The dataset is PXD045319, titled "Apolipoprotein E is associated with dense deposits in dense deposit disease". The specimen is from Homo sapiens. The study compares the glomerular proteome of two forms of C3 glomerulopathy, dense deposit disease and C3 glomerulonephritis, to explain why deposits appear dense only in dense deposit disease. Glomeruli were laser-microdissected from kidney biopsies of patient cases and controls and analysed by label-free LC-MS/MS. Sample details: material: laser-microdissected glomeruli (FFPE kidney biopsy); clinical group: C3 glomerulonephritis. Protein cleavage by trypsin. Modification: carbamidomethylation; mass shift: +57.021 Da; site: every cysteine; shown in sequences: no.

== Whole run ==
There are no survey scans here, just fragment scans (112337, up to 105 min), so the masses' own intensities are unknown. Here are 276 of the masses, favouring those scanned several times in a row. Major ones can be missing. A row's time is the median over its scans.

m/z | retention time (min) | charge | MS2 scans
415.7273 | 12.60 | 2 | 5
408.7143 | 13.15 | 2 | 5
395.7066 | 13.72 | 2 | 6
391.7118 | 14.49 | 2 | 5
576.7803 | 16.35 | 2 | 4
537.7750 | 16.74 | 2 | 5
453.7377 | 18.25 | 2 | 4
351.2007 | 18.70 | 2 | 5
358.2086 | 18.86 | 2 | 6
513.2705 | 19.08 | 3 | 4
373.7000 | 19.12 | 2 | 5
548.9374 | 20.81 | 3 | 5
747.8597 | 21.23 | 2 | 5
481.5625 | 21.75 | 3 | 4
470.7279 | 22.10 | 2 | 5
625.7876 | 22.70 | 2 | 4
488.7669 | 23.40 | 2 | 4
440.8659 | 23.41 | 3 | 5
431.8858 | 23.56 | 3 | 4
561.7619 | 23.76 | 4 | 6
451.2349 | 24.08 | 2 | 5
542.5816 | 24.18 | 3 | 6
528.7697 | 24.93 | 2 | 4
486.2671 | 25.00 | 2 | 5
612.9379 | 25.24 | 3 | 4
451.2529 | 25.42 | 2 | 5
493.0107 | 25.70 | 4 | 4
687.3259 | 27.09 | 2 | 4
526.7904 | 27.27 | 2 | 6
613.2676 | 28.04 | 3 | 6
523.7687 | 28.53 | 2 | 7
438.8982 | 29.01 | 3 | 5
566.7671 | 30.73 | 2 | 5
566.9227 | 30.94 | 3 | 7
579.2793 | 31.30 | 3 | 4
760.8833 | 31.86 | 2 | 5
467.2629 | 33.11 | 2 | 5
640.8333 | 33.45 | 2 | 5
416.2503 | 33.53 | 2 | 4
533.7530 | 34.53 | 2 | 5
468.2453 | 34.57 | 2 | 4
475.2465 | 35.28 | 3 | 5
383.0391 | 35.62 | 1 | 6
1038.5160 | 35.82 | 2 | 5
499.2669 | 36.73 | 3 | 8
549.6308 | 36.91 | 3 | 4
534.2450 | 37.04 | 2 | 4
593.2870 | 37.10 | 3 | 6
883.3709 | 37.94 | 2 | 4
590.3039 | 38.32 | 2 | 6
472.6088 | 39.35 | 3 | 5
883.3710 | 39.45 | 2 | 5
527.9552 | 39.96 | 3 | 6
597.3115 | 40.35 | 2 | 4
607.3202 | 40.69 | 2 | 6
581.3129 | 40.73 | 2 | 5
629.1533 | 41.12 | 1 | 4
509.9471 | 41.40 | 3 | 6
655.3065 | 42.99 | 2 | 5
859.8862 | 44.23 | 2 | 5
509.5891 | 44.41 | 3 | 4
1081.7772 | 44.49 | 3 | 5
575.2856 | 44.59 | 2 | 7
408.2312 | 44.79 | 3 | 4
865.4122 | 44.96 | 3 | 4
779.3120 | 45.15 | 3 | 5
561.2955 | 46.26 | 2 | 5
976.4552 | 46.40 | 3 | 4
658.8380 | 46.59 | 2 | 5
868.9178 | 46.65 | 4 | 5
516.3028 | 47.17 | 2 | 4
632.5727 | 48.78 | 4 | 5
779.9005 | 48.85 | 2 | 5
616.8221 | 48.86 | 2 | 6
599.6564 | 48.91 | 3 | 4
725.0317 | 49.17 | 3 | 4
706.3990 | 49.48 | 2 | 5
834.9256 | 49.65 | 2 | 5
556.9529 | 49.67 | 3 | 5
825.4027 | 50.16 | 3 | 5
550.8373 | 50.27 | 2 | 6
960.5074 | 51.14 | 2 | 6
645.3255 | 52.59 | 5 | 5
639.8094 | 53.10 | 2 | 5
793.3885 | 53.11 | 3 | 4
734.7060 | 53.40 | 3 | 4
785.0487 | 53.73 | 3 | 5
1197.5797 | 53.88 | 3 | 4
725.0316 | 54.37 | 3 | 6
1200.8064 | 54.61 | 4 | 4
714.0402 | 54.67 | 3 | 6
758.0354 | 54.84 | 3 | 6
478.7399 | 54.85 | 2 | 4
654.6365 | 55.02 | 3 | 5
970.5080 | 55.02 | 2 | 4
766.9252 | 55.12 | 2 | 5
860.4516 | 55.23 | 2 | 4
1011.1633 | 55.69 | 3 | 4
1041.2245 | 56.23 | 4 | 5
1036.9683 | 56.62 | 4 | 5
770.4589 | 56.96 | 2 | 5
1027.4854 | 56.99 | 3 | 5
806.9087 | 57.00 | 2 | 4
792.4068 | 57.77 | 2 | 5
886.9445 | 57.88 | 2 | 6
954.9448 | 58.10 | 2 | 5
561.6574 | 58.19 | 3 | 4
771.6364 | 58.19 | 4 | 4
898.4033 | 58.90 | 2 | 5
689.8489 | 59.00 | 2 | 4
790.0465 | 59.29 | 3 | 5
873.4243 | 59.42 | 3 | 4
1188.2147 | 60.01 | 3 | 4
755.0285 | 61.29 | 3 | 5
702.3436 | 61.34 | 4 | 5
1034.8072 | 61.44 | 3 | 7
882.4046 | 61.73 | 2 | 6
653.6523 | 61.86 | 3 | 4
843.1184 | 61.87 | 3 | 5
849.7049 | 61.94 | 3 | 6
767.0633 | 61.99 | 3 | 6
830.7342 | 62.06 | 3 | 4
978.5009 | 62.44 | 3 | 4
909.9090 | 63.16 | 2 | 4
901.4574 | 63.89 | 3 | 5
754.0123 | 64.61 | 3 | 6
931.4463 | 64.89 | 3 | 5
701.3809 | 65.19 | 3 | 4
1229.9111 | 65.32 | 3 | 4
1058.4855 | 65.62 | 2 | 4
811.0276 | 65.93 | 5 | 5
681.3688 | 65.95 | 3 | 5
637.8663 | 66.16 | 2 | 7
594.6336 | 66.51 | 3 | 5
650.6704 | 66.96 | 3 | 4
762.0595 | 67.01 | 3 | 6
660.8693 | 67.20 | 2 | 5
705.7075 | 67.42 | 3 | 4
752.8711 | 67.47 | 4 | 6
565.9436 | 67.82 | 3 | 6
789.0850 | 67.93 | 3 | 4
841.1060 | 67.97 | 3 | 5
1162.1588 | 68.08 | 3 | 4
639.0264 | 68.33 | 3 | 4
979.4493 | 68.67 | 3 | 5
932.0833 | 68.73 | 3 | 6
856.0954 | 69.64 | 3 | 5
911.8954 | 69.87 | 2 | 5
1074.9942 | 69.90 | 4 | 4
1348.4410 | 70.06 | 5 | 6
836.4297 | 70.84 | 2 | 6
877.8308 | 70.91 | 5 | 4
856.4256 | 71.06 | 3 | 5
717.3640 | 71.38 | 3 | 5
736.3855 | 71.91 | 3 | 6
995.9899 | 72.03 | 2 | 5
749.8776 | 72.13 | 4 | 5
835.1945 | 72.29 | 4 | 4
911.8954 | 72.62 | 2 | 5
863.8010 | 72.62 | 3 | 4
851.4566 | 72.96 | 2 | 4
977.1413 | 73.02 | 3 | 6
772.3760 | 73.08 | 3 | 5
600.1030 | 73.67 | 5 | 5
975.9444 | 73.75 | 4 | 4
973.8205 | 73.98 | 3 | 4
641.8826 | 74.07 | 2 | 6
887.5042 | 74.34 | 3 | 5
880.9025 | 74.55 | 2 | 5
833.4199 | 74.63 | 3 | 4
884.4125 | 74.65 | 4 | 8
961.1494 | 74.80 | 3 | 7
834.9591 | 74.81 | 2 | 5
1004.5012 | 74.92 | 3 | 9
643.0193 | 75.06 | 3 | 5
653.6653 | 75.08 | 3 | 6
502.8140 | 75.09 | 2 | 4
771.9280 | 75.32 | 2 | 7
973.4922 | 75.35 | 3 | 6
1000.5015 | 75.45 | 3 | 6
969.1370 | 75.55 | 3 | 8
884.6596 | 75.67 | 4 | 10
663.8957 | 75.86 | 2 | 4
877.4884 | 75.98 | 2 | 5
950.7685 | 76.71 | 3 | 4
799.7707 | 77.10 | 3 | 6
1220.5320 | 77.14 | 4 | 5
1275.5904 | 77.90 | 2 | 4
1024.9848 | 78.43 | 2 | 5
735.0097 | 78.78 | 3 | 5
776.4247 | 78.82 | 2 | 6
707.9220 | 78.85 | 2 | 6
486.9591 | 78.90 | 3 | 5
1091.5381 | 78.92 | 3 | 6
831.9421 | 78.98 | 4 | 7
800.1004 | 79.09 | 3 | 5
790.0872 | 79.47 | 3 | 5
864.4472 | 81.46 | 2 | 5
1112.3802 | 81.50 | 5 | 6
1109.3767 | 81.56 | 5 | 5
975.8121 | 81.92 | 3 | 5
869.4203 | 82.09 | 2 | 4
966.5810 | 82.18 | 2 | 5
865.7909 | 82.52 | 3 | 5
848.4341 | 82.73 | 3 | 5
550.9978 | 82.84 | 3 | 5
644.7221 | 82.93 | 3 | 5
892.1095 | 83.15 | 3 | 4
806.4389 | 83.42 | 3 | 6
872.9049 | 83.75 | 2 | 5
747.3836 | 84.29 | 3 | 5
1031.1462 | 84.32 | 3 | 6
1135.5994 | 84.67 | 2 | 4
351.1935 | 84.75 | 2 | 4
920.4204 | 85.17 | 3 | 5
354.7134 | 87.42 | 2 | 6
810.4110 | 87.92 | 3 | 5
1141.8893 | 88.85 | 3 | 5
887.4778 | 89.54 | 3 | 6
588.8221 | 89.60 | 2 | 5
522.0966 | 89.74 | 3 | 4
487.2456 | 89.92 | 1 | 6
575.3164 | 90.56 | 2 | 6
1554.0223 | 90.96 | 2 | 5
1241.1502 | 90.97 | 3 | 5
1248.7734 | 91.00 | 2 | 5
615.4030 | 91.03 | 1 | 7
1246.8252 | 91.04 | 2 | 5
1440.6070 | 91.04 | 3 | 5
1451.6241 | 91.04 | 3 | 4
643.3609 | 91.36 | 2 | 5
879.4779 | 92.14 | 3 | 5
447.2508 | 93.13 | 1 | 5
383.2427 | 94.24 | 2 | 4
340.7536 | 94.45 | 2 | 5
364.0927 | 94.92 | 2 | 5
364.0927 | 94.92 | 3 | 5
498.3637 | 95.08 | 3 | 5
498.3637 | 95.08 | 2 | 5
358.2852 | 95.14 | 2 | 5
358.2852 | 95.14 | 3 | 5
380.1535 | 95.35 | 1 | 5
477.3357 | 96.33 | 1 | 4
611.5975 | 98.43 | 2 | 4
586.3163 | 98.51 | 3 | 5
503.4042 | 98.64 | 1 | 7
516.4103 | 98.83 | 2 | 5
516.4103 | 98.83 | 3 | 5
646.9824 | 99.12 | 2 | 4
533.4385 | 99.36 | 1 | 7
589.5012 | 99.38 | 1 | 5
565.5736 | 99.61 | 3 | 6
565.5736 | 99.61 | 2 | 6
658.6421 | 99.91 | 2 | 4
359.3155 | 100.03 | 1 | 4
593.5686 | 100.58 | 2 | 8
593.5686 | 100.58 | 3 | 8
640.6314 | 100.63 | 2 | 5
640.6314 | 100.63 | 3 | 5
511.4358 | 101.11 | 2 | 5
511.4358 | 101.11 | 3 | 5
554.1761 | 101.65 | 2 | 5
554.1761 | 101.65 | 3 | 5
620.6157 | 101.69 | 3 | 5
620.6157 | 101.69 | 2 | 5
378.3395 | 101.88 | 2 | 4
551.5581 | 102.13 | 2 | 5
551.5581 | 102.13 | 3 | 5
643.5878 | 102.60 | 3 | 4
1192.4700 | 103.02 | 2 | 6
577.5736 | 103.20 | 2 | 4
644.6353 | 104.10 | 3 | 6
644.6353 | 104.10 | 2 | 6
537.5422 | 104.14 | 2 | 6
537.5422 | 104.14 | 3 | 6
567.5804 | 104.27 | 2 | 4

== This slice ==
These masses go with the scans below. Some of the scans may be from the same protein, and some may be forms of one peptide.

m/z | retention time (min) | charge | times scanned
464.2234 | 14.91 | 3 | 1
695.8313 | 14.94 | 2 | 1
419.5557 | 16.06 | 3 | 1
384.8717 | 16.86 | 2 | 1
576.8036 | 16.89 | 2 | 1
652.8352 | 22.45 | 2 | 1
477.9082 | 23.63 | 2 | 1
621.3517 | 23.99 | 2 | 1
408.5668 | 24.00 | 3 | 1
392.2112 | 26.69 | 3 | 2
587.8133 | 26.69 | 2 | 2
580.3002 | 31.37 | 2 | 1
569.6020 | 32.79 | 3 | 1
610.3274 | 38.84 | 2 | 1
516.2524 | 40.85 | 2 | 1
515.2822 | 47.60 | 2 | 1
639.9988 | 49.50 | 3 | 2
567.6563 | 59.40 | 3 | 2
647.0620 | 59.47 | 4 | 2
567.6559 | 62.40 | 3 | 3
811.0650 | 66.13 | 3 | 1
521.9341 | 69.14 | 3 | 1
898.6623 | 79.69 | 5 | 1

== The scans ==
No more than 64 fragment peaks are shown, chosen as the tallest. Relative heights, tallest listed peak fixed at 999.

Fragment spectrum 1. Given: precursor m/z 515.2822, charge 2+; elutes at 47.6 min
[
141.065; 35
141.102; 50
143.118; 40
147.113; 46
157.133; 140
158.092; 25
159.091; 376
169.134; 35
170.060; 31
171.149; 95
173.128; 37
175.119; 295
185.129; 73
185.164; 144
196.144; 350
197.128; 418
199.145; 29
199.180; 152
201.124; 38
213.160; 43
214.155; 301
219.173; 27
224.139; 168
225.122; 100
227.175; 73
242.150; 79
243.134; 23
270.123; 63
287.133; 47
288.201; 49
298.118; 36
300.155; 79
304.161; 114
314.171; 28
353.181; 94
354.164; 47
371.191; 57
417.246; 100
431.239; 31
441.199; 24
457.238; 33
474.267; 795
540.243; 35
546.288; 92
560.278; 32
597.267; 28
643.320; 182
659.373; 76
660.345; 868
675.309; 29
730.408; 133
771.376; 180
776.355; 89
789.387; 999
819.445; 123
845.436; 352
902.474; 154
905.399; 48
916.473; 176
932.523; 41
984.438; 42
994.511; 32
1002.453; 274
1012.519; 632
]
Candidate peptides:
* LADALQ[+0.9840]ELR, probability 99%
Fragment matches:
* 157.13 = a2
* 158.09 = y1-NH3
* 175.12 = y1
* 185.13 = b2
* 288.20 = y2
* 300.16 = b3
* 353.18 = b4-H2O
* 371.19 = b4
* 417.25 = y3
* 546.29 = y4
* 659.37 = y5
* 730.41 = y6
* 845.44 = y7
* 916.47 = y8

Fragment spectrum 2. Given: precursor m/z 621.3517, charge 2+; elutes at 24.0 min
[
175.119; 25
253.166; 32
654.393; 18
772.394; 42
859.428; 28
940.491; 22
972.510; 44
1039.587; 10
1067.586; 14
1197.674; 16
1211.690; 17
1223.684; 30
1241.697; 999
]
Candidate peptides:
* LRLSPSPTSQR, probability 99%
Fragment matches:
* 175.12 = y1
* 253.17 = b2-NH3
* 654.39 = b6
* 772.39 = y7
* 859.43 = y8
* 972.51 = y9
* 1039.59 = a10
* 1067.59 = b10
* 1241.70 = parent

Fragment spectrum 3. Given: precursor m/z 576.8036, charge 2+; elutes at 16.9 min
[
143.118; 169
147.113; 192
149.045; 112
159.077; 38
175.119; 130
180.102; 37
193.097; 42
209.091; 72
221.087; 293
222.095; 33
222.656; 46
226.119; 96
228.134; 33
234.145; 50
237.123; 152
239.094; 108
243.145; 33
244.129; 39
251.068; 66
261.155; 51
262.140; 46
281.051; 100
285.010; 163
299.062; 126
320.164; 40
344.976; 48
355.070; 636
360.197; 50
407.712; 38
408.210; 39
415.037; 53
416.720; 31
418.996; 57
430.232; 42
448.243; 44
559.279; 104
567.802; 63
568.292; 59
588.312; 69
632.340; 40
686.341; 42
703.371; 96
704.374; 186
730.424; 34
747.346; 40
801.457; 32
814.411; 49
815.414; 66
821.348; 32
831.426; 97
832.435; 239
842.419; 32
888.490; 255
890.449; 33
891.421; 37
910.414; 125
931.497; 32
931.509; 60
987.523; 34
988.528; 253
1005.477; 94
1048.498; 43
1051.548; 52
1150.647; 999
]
Candidate peptides:
* TYSAK[+14.0157]LDNAR, probability 40%
* none of these, probability 60%
Fragment matches:
* 175.12 = y1
* 237.12 = a2
* 360.20 = y3
* 567.80 = parent-H2O++
* 568.29 = parent-NH3++
* 588.31 = y5
* 730.42 = y6
* 801.46 = y7
* 888.49 = y8
* 1051.55 = y9

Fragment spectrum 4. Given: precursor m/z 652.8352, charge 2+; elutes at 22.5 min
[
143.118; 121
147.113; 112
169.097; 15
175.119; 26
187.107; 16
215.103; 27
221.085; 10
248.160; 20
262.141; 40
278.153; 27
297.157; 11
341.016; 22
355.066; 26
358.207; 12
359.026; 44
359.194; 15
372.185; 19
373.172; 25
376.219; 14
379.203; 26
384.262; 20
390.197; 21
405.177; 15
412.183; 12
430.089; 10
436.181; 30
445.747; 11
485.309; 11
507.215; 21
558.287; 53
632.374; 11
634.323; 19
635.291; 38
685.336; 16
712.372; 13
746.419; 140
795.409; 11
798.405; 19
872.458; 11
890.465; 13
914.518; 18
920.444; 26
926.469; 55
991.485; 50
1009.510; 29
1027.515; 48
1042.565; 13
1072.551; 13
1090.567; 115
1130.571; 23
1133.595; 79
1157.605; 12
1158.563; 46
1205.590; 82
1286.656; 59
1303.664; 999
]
Candidate peptides:
* VDAENRLQTMK, probability 99%
Fragment matches:
* 147.11 = y1
* 187.11 = a2
* 215.10 = b2
* 278.15 = y2
* 379.20 = y3
* 445.75 = y7++
* 685.34 = b6
* 798.41 = b7
* 926.47 = b8
* 1009.51 = b9-H2O
* 1027.52 = b9
* 1072.55 = y9-H2O
* 1090.57 = y9
* 1158.56 = b10
* 1205.59 = y10

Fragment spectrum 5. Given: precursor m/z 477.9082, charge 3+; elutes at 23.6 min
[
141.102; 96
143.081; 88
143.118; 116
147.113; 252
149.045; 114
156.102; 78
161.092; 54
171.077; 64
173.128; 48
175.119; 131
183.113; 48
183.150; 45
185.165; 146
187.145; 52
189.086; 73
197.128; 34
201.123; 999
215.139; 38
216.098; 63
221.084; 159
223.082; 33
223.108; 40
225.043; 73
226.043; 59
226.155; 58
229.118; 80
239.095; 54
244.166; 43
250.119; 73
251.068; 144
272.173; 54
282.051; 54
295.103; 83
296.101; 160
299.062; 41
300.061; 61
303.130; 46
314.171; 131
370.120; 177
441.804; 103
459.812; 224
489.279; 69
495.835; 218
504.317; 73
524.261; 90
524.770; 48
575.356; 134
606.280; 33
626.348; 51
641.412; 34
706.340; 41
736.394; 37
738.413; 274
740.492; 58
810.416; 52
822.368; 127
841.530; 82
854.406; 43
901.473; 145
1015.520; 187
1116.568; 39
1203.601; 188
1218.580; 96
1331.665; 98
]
Candidate peptides:
* DISTNYYASQK[+14.0157]K, probability 80%
* none of these, probability 20%
Fragment matches:
* 147.11 = y1
* 201.12 = a2
* 229.12 = b2
* 303.13 = internal-STN
* 504.32 = y4
* 575.36 = y5
* 738.41 = y6
* 901.47 = y7
* 1015.52 = y8
* 1116.57 = y9
* 1203.60 = y10

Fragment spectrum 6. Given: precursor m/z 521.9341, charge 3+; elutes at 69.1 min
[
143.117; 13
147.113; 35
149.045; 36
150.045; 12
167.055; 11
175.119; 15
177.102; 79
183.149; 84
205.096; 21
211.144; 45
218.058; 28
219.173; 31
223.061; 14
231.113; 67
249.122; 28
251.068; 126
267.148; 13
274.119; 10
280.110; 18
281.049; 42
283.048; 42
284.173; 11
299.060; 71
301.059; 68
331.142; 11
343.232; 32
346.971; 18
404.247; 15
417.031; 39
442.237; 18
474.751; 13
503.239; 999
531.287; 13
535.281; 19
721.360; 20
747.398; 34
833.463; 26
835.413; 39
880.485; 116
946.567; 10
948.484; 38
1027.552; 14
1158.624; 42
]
Candidate peptides:
* EFEPLLNWMK[+14.0157]DK, probability 30%
* none of these, probability 70%
Fragment matches:
* 147.11 = y1
* 249.12 = a2
* 404.25 = y3
* 474.75 = y7++
* 531.29 = y8++
* 535.28 = y4
* 721.36 = y5
* 835.41 = y6
* 948.48 = y7
* 1158.62 = y9

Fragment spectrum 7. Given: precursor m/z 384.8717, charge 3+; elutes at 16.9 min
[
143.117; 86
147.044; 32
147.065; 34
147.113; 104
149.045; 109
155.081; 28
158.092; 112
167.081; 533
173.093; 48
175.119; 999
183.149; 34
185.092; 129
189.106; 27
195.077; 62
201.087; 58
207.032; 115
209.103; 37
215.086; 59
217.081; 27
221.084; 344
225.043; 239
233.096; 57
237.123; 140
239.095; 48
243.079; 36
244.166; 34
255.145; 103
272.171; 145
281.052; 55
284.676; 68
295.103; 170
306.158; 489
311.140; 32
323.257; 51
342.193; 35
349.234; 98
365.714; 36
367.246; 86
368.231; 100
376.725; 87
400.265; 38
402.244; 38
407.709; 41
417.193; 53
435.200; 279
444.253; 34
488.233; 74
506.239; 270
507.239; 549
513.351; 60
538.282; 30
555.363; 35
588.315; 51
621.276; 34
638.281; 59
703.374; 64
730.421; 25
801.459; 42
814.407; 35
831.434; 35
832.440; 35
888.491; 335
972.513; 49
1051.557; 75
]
Candidate peptides:
* TYSAK[+14.0157]LDNAR, probability 90%
Fragment matches:
* 158.09 = y1-NH3
* 175.12 = y1
* 237.12 = a2
* 365.71 = y6++
* 588.32 = y5
* 730.42 = y6
* 801.46 = y7
* 888.49 = y8
* 1051.56 = y9

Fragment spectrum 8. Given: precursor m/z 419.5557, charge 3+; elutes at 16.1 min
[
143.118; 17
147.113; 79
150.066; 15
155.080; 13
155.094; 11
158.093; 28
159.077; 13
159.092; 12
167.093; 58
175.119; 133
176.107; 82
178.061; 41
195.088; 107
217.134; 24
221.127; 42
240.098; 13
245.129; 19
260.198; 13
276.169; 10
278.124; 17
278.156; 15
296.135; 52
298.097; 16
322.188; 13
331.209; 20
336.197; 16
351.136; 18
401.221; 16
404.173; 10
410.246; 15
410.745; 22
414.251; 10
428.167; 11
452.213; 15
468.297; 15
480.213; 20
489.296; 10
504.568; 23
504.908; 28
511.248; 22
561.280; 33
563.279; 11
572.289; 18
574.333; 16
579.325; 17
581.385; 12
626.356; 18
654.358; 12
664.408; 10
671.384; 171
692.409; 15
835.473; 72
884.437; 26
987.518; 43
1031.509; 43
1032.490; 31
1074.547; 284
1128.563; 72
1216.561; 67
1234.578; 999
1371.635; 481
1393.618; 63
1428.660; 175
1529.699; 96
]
Candidate peptides:
* KPFEEHWRK, probability 80%
* none of these, probability 20%
Fragment matches:
* 147.11 = y1
* 159.09 = W immonium
* 489.30 = y3
* 626.36 = y4
* 884.44 = y6
* 1031.51 = y7
* 1128.56 = y8
Looks chimeric with: FTGHCSCRPGVSGVR, charge 4, m/z 419.95; its peaks: y1 175.12, y3 331.21, y6 574.33, y7 671.38, y9 987.52, y10 1074.55, y11 1234.58, y12 1371.64, y13 1428.66

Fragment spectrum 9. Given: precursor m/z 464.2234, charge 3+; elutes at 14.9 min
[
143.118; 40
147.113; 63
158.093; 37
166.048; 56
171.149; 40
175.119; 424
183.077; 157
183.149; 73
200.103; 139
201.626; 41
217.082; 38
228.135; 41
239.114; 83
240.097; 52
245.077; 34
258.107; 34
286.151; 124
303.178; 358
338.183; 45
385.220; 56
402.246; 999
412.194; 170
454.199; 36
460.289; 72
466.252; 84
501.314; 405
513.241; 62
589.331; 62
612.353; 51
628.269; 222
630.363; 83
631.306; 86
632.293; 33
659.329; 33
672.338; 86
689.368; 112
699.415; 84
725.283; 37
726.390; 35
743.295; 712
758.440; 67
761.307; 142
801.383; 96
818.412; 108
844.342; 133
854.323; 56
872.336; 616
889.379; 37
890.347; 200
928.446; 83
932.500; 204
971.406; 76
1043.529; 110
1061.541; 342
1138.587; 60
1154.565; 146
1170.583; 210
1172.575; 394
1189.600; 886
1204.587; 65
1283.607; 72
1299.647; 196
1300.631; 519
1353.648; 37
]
Candidate peptides:
* EGSRTDDEVVQR, probability 99%
Fragment matches:
* 158.09 = y1-NH3
* 175.12 = y1
* 201.63 = y3++
* 217.08 = internal-TD
* 228.14 = internal-VQ
* 245.08 = internal-DE
* 286.15 = y2-NH3
* 303.18 = y2
* 385.22 = y3-NH3
* 402.25 = y3
* 412.19 = b4-H2O
* 501.31 = y4
* 513.24 = b5-H2O
* 612.35 = y5-H2O
* 628.27 = b6-H2O
* 630.36 = y5
* 631.31 = y11++
* 743.30 = b7-H2O
* 761.31 = b7
* 872.34 = b8-H2O
* 890.35 = b8
* 971.41 = b9-H2O
* 1204.59 = y10

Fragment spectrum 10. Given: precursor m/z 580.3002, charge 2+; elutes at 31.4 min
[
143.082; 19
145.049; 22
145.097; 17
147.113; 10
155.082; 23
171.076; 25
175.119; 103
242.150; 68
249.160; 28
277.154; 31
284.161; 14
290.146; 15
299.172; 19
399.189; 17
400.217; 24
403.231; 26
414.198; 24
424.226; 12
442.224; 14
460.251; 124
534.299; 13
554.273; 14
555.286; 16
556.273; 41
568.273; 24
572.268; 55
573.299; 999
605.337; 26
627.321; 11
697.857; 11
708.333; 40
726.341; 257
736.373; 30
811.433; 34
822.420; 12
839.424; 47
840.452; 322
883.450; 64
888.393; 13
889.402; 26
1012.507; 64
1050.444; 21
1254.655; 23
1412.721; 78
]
Candidate peptides:
* IYFMAGSSRK, probability 90%
Fragment matches:
* 147.11 = y1
* 249.16 = a2
* 277.15 = b2
* 424.23 = b3
* 442.22 = y8++
* 460.25 = y4-NH3
* 534.30 = y5
* 605.34 = y6
* 736.37 = y7
* 883.45 = y8

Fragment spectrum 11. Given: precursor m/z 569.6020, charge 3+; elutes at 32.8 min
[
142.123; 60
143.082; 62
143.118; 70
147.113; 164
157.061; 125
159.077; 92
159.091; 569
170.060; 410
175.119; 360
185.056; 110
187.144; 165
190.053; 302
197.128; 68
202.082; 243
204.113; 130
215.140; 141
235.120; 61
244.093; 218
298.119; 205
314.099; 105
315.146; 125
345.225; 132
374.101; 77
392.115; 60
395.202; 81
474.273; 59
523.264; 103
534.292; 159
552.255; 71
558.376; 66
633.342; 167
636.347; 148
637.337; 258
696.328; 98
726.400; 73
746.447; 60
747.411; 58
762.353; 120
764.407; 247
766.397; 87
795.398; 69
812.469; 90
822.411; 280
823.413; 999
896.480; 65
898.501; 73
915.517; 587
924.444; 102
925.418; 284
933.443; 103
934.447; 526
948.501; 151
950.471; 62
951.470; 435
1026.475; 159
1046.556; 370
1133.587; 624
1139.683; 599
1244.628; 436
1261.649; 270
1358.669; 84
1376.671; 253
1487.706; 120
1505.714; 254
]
Candidate peptides:
* SNEDQSMGNWQIK[+14.0157]R, probability 85%
* none of these, probability 15%
Fragment matches:
* 159.09 = W immonium
* 175.12 = y1
* 185.06 = b2-NH3
* 202.08 = b2
* 314.10 = b3-NH3
* 558.38 = y4
* 915.52 = y7
* 1046.56 = y8
* 1133.59 = y9
* 1244.63 = y10-NH3
* 1261.65 = y10
* 1358.67 = y11-H2O
* 1376.67 = y11
* 1487.71 = y12-H2O
* 1505.71 = y12

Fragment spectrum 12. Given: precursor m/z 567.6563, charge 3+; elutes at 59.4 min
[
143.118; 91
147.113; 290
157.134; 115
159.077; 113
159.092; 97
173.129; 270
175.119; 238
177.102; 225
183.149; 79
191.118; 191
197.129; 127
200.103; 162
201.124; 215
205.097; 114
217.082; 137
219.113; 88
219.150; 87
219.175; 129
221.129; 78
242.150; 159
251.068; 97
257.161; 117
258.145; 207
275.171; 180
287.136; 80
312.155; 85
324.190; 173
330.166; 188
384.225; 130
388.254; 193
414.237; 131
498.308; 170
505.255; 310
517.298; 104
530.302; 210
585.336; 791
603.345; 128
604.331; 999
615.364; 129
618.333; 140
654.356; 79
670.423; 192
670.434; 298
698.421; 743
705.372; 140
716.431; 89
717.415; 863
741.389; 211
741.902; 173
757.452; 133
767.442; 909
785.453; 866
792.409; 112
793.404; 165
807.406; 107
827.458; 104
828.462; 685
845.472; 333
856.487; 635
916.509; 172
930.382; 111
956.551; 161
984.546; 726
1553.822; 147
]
Candidate peptides:
* IRIDSLSAQLSQ[+0.9840]LQK, probability 99%
Fragment matches:
* 147.11 = y1
* 159.08 = internal-SA
* 173.13 = internal-SL-CO
* 200.10 = internal-AQ
* 201.12 = internal-SL
* 217.08 = internal-SQ[+0.9840]
* 242.15 = internal-QL
* 257.16 = y2-H2O
* 258.15 = y2-NH3
* 275.17 = y2
* 287.14 = internal-SAQ
* 312.16 = internal-LSQ[+0.9840]-H2O
* 330.17 = internal-LSQ[+0.9840]
* 384.23 = b7-H2O++
* 388.25 = y3
* 414.24 = y7-H2O++
* 498.31 = b4
* 517.30 = y4
* 585.34 = b5
* 604.33 = y5
* 670.42 = a6
* 698.42 = b6
* 717.42 = y6
* 757.45 = a7
* 767.44 = b7-H2O
* 785.45 = b7
* 827.46 = y7-H2O
* 845.47 = y7
* 856.49 = b8
* 916.51 = y8
* 956.55 = a9
* 984.55 = b9

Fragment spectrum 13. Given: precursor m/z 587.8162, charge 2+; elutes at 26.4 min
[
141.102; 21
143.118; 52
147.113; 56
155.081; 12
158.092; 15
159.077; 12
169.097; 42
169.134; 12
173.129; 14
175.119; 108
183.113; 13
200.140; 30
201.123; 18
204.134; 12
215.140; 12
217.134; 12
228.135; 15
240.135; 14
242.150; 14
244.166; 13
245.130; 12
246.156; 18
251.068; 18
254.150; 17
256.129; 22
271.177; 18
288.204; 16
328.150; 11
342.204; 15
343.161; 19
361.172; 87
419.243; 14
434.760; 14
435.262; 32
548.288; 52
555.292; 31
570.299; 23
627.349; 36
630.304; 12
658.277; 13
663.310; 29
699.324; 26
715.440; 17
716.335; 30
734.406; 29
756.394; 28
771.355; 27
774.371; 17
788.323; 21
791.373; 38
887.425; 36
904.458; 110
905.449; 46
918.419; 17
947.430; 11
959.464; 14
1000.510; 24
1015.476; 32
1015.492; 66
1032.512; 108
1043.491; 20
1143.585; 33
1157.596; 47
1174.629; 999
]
Candidate peptides:
* K[+14.0157]QLQDEMLR, probability 90%
Fragment matches:
* 158.09 = y1-NH3
* 175.12 = y1
* 254.15 = b2-NH3
* 271.18 = b2
* 288.20 = y2
* 419.24 = y3
* 548.29 = y4
* 627.35 = b5
* 663.31 = y5
* 756.39 = b6
* 791.37 = y6
* 887.43 = b7
* 904.46 = y7
* 1000.51 = b8
* 1015.49 = y8-NH3
* 1032.51 = y8
* 1174.63 = parent

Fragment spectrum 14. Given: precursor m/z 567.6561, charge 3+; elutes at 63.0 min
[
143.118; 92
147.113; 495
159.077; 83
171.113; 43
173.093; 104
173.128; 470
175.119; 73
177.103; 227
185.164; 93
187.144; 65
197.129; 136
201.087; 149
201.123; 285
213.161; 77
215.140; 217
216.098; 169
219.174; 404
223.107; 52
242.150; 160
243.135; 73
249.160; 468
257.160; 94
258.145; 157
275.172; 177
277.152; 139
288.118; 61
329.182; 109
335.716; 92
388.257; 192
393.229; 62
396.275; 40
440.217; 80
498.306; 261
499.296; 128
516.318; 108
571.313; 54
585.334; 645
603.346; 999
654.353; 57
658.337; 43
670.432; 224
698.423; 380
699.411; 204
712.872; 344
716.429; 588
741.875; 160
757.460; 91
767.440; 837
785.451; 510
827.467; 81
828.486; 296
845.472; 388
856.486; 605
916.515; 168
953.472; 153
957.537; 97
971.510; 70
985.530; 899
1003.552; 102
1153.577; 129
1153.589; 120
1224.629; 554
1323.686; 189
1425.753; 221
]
The same precursor as scan 12, but 4 min later. A modification may sit on another residue here, which would move the fragments between the two sites. Shared peaks include scan 12's b6, b7, b8, y1, y2, y3, y7 and y8.
Candidate peptides:
* IRIDSLSAQ[+0.9840]LSQLQK, probability 99%
Fragment matches:
* 147.11 = y1
* 159.08 = internal-SA
* 173.09 = internal-AQ[+0.9840]-CO
* 173.13 = internal-SL-CO
* 201.09 = internal-AQ[+0.9840]
* 201.12 = internal-SL
* 215.14 = internal-Q[+0.9840]L-CO
* 216.10 = internal-SQ
* 242.15 = internal-QL
* 243.14 = internal-Q[+0.9840]L
* 257.16 = y2-H2O
* 258.15 = y2-NH3
* 275.17 = y2
* 288.12 = internal-SAQ[+0.9840]
* 329.18 = internal-LSQ
* 388.26 = y3
* 393.23 = b7++
* 498.31 = b4
* 499.30 = y4-NH3
* 516.32 = y4
* 585.33 = b5
* 603.35 = y5
* 698.42 = b6
* 699.41 = y6-NH3
* 716.43 = y6
* 757.46 = a7
* 767.44 = b7-H2O
* 785.45 = b7
* 827.47 = y7-H2O
* 845.47 = y7
* 856.49 = b8
* 916.52 = y8
* 957.54 = a9
* 985.53 = b9
* 1003.55 = y9

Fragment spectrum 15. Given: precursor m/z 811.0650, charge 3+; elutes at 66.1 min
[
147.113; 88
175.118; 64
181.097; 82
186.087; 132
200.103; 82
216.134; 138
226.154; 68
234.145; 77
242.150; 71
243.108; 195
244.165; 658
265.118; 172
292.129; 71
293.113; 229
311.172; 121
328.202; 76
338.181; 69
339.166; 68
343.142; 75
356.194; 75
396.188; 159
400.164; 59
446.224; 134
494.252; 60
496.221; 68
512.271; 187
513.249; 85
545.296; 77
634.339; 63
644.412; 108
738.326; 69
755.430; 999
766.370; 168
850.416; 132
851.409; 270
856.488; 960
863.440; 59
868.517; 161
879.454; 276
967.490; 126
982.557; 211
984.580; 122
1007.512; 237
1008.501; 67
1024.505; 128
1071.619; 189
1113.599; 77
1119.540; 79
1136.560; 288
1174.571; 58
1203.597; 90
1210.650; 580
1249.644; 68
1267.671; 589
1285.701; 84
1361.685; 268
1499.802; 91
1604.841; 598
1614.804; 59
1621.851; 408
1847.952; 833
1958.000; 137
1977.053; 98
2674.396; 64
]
Candidate peptides:
* YEYQPFAGK[+42.0106]IKDIAWTEDSK, probability 30%
* none of these, probability 70%
Fragment matches:
* 147.11 = y1
* 216.13 = y2-H2O
* 234.15 = y2
* 265.12 = a2
* 293.11 = b2
* 1174.57 = y10-H2O
* 1847.95 = y16
* 1958.00 = y17-H2O

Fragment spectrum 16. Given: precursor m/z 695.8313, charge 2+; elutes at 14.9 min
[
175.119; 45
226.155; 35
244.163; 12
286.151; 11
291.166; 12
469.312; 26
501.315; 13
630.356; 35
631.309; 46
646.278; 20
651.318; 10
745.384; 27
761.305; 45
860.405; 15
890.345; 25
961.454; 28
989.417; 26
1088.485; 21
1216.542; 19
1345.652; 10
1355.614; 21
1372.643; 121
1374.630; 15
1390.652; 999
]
Same neutral mass as scan 9, in a different charge state and at about the same time. Recurring here: that scan's b7, b8, y1, y4, y5 and y11++.
Candidate peptides:
* EGSRTDDEVVQR, probability 99%
Fragment matches:
* 175.12 = y1
* 286.15 = y2-NH3
* 501.32 = y4
* 630.36 = y5
* 631.31 = y11++
* 646.28 = b6
* 745.38 = y6
* 761.31 = b7
* 860.41 = y7
* 890.35 = b8
* 961.45 = y8
* 989.42 = b9
* 1088.49 = b10
* 1216.54 = b11
* 1390.65 = parent

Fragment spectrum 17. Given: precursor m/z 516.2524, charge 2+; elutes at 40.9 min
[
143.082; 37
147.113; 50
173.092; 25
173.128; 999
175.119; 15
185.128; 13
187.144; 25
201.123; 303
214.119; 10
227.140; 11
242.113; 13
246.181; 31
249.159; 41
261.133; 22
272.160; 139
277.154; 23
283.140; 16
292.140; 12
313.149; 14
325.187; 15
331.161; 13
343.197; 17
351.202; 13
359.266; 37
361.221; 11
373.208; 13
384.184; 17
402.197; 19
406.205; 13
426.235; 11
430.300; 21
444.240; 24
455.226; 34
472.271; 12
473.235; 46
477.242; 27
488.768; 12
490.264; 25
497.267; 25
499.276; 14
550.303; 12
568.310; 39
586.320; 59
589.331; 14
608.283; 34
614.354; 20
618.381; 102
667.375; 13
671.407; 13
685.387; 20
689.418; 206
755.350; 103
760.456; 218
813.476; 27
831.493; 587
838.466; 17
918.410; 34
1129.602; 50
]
Compared with scan 10, this peptide measures about 128.10 Da lighter. Shared peaks include scan 10's b2. Shifted by that mass: scan 10's y5 to 406.21 (y4 here), y6 to 477.24 (y5 here), y7 to 608.28 (y6 here), y8 to 755.35 (y7 here).
Candidate peptides:
* IYFMAGSSR, probability 90%
Fragment matches:
* 175.12 = y1
* 249.16 = a2
* 277.15 = b2
* 406.21 = y4
* 477.24 = y5
* 608.28 = y6
* 755.35 = y7
* 918.41 = y8
Looks chimeric with: SIAAATSALVK, charge 2, m/z 516.31; its peaks: y1 147.11, b2 201.12, y2 246.18, b3 272.16, b4 343.20, y3 359.27, y4 430.30, y6 618.38, y7 689.42, y8 760.46, y9 831.49

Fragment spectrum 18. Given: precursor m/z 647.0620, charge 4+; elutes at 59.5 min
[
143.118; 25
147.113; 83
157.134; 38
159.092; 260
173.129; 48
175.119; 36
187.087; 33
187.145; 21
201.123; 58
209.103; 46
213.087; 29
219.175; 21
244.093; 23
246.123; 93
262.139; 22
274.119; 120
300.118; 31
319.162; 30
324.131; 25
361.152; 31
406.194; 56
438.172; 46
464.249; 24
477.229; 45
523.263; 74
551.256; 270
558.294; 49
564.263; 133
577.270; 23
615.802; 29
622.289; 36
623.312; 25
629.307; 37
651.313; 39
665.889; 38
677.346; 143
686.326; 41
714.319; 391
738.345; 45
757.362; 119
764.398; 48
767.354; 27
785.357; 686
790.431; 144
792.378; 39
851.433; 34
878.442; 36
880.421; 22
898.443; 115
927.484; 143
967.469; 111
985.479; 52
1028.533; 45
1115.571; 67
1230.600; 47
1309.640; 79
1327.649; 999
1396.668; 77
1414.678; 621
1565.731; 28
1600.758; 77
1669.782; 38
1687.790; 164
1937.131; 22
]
Candidate peptides:
* AHDGGIYAISWSPDSTHLLSASGDK, probability 99%
Fragment matches:
* 147.11 = y1
* 159.09 = W immonium
* 173.13 = internal-IS-CO
* 201.12 = internal-IS
* 209.10 = b2
* 213.09 = internal-PD
* 262.14 = y2
* 274.12 = y6-NH3++
* 300.12 = internal-SPD
* 319.16 = y3
* 324.13 = b3
* 361.15 = internal-SWS
* 406.19 = y4
* 438.17 = b5
* 464.25 = y9++
* 477.23 = y5
* 523.26 = a6
* 551.26 = b6
* 558.29 = y11++
* 564.26 = y6
* 577.27 = b11-H2O++
* 615.80 = y12++
* 629.31 = y24++++
* 651.31 = internal-PDSTHL
* 677.35 = y7
* 686.33 = a7
* 714.32 = b7
* 757.36 = a8
* 767.35 = b8-H2O
* 785.36 = b8
* 790.43 = y8
* 792.38 = y15-NH3++
* 880.42 = b9-H2O
* 898.44 = b9
* 927.48 = y9
* 967.47 = b10-H2O
* 985.48 = b10
* 1028.53 = y10
* 1115.57 = y11
* 1230.60 = y12
* 1309.64 = y13-H2O
* 1327.65 = y13
* 1396.67 = y14-H2O
* 1414.68 = y14
* 1600.76 = y15
* 1669.78 = y16-H2O
* 1687.79 = y16

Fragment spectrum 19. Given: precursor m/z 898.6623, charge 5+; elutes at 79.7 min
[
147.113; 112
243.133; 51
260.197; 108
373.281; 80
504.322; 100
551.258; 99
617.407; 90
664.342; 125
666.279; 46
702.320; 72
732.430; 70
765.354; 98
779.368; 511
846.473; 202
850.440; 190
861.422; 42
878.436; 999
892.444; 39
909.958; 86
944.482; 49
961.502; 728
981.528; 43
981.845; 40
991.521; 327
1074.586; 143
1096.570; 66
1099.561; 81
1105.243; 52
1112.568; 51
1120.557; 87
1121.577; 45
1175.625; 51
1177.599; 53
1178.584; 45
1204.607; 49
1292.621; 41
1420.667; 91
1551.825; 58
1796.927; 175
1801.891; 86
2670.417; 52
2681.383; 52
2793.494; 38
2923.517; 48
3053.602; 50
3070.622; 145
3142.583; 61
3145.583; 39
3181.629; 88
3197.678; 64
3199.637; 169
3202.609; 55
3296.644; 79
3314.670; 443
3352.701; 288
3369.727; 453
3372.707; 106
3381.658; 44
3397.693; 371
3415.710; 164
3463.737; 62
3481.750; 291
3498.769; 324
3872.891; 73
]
Candidate peptides:
* LGEHNIDVLEGNEQFINAAK[+14.0157]IITHPNFNGNTLDNDIMLIK, probability 75%
* none of these, probability 25%
Fragment matches:
* 147.11 = y1
* 243.13 = internal-LE
* 260.20 = y2
* 373.28 = y3
* 504.32 = y4
* 551.26 = b5
* 617.41 = y5
* 664.34 = b6
* 702.32 = b13-NH3++
* 732.43 = y6
* 779.37 = b7
* 846.47 = y7
* 850.44 = a8
* 861.42 = y15++
* 878.44 = b8
* 909.96 = y16++
* 944.48 = y8-NH3
* 961.50 = y8
* 991.52 = b9
* 1074.59 = y9
* 1120.56 = b10
* 1175.63 = y10
* 1177.60 = b11
* 1204.61 = y32+++
* 1420.67 = b13
* 1801.89 = y16-NH3
* 2681.38 = y24
* 2923.52 = y26-H2O
* 3181.63 = y28-NH3
* 3296.64 = b30-H2O
* 3314.67 = b30
* 3352.70 = y30-NH3
* 3369.73 = y30
* 3397.69 = b31-H2O
* 3415.71 = b31
* 3481.75 = y31-NH3
* 3498.77 = y31
* 3872.89 = b35

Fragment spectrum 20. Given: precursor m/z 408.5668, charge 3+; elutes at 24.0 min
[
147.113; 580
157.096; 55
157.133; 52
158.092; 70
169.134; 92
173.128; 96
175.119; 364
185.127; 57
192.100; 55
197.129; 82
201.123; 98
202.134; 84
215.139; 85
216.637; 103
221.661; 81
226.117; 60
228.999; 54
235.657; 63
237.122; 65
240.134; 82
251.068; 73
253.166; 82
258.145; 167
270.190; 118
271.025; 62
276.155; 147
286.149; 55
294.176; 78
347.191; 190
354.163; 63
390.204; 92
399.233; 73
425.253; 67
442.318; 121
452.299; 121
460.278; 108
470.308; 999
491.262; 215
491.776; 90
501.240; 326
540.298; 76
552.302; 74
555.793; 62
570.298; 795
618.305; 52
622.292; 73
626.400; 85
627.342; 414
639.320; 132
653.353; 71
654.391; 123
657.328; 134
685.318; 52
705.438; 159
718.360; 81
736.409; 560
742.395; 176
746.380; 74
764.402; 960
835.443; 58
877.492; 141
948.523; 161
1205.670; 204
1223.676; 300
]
Candidate peptides:
* LRLSPSPT[-18.0106]SQR, probability 70%
* LRLSPSPTS[-18.0106]QR, probability 10%
* none of these, probability 20%
The site of the modification is ambiguous.
Fragment matches, taking the likeliest candidate:
* 158.09 = y1-NH3
* 175.12 = y1
* 235.66 = b4++
* 237.12 = y4++
* 253.17 = b2-NH3
* 270.19 = b2
* 286.15 = y2-NH3
* 390.20 = y3
* 452.30 = b4-H2O
* 470.31 = b4
* 570.30 = y5
* 626.40 = a6
* 639.32 = y6-H2O
* 654.39 = b6
* 657.33 = y6
* 1223.68 = parent

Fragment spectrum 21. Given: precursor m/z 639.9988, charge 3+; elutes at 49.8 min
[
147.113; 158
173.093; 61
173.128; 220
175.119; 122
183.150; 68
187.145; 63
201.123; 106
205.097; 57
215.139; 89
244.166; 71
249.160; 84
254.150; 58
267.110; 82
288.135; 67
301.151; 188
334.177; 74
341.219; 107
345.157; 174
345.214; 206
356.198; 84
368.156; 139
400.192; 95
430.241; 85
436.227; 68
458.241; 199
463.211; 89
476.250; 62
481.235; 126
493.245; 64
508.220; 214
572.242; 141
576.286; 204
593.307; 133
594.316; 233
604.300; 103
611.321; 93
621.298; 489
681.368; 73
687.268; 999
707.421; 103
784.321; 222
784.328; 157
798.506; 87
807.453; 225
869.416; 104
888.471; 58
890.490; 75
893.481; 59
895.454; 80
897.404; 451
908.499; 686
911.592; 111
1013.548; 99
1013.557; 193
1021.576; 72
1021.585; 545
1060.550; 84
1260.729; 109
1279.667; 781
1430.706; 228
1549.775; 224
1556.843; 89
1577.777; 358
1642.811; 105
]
Candidate peptides:
* RQN[+0.9840]GDDPLLTYRFPPK, probability 90%
* RQ[+0.9840]NGDDPLLTYRFPPK, probability 5%
The site of the modification is ambiguous.
Fragment matches, taking the likeliest candidate:
* 147.11 = y1
* 244.17 = y2
* 341.22 = y3
* 400.19 = b3
* 572.24 = b5
* 687.27 = b6
* 784.32 = b7
* 807.45 = y6
* 869.42 = a8
* 890.49 = y7-H2O
* 897.40 = b8
* 908.50 = y7
* 1021.59 = y8
* 1430.71 = b12
* 1549.78 = a13
* 1577.78 = b13

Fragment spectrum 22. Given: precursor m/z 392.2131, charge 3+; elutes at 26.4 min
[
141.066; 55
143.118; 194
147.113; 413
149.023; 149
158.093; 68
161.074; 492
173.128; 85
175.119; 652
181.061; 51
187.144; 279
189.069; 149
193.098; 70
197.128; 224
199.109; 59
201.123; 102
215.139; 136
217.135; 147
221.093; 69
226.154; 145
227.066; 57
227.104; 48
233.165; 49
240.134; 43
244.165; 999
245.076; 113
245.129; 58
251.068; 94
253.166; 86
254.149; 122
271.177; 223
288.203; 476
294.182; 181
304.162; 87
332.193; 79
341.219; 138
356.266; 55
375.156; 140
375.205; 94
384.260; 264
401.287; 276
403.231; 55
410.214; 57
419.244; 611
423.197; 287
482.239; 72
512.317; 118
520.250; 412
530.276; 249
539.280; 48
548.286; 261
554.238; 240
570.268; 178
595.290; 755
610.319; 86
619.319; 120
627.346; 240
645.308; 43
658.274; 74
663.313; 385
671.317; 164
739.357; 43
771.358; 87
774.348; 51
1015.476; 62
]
The same neutral mass as scan 13, in a different charge state and at about the same time. Recurring here: that scan's b2, b5, y1, y2, y3, y4 and y5.
Candidate peptides:
* K[+14.0157]QLQDEMLR, probability 90%
Fragment matches:
* 158.09 = y1-NH3
* 175.12 = y1
* 253.17 = b2-H2O
* 254.15 = b2-NH3
* 271.18 = b2
* 288.20 = y2
* 356.27 = a3
* 384.26 = b3
* 419.24 = y3
* 512.32 = b4
* 530.28 = y4-H2O
* 548.29 = y4
* 610.32 = b5-NH3
* 627.35 = b5
* 645.31 = y5-H2O
* 663.31 = y5
* 739.36 = b6-NH3
* 774.35 = y6-NH3

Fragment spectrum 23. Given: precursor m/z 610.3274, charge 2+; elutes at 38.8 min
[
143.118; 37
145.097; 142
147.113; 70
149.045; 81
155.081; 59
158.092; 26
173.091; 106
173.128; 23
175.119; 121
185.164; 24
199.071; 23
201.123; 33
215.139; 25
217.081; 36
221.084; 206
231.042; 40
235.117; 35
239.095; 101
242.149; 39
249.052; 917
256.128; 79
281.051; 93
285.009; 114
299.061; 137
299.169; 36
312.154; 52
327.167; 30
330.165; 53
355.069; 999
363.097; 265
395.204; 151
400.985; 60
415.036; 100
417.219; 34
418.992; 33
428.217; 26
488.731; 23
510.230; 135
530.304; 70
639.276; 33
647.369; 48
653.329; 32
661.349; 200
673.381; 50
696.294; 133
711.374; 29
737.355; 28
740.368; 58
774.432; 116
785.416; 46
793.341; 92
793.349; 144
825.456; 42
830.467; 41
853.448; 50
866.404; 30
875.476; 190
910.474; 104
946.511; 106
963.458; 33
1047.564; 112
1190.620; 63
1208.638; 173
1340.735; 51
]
Candidate peptides:
* TATATLMLQNR, probability 99%
Fragment matches:
* 145.10 = a2
* 155.08 = b2-H2O
* 158.09 = y1-NH3
* 173.09 = b2
* 175.12 = y1
* 256.13 = b3-H2O
* 327.17 = b4-H2O
* 417.22 = y3
* 428.22 = b5-H2O
* 530.30 = y4
* 661.35 = y5
* 774.43 = y6
* 785.42 = b8-H2O
* 875.48 = y7
* 946.51 = y8
* 1047.56 = y9

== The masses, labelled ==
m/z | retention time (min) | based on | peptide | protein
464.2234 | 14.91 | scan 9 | EGSRTDDEVVQR | HSP90B1
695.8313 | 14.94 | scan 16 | EGSRTDDEVVQR | HSP90B1
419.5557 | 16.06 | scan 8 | KPFEEHWRK (uncertain) | SDHA, if the peptide is right
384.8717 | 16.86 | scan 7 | TYSAK[+14.0157]LDNAR | LMNA
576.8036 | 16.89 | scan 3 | TYSAK[+14.0157]LDNAR (only a guess) | LMNA, if the peptide is right
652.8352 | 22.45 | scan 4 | VDAENRLQTMK | LMNA
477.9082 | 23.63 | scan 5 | DISTNYYASQK[+14.0157]K (uncertain) | HSP90B1, if the peptide is right
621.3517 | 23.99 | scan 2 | LRLSPSPTSQR | LMNA
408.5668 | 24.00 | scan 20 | LRLSPSPT[-18.0106]SQR (uncertain) | LMNA, if the peptide is right
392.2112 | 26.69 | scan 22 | K[+14.0157]QLQDEMLR | LMNA
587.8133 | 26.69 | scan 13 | K[+14.0157]QLQDEMLR | LMNA
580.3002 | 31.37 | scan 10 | IYFMAGSSRK | HSP90B1
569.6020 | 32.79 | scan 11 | SNEDQSMGNWQIK[+14.0157]R | LMNA
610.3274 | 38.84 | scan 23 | TATATLMLQNR | CGNL1
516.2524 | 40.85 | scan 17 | IYFMAGSSR | HSP90B1
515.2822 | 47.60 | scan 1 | LADALQ[+0.9840]ELR | LMNA
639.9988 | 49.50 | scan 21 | RQN[+0.9840]GDDPLLTYRFPPK (site uncertain) | LMNA
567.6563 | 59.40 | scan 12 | IRIDSLSAQLSQ[+0.9840]LQK | LMNA
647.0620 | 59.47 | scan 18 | AHDGGIYAISWSPDSTHLLSASGDK | WDR1
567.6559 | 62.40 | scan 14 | IRIDSLSAQ[+0.9840]LSQLQK | LMNA
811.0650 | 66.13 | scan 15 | YEYQPFAGK[+42.0106]IKDIAWTEDSK (only a guess) | WDR1, if the peptide is right
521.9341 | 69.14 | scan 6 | EFEPLLNWMK[+14.0157]DK (only a guess) | HSP90B1, if the peptide is right
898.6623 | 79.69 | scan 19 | LGEHNIDVLEGNEQFINAAK[+14.0157]IITHPNFNGNTLDNDIMLIK (uncertain) | Trypsin (P00761) of Sus scrofa, a contaminant, if the peptide is right

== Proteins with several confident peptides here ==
- Scans 1, 2, 4, 7, 11, 12, 13, 14, 21 and 22: 8 peptides of Prelamin-A/C (LMNA, P02545). These scans cover residues 181-189, 191-201, 241-249, 266-275, 297-311, 387-397 and 458-486 of its 664 residues. Scans 3 and 20 may belong here too.
- Scans 9, 10, 16 and 17: 3 peptides of Endoplasmin (HSP90B1, P14625). These scans cover residues 40-51 and 538-547 of its 803 residues. Scans 5 and 6 may belong here too.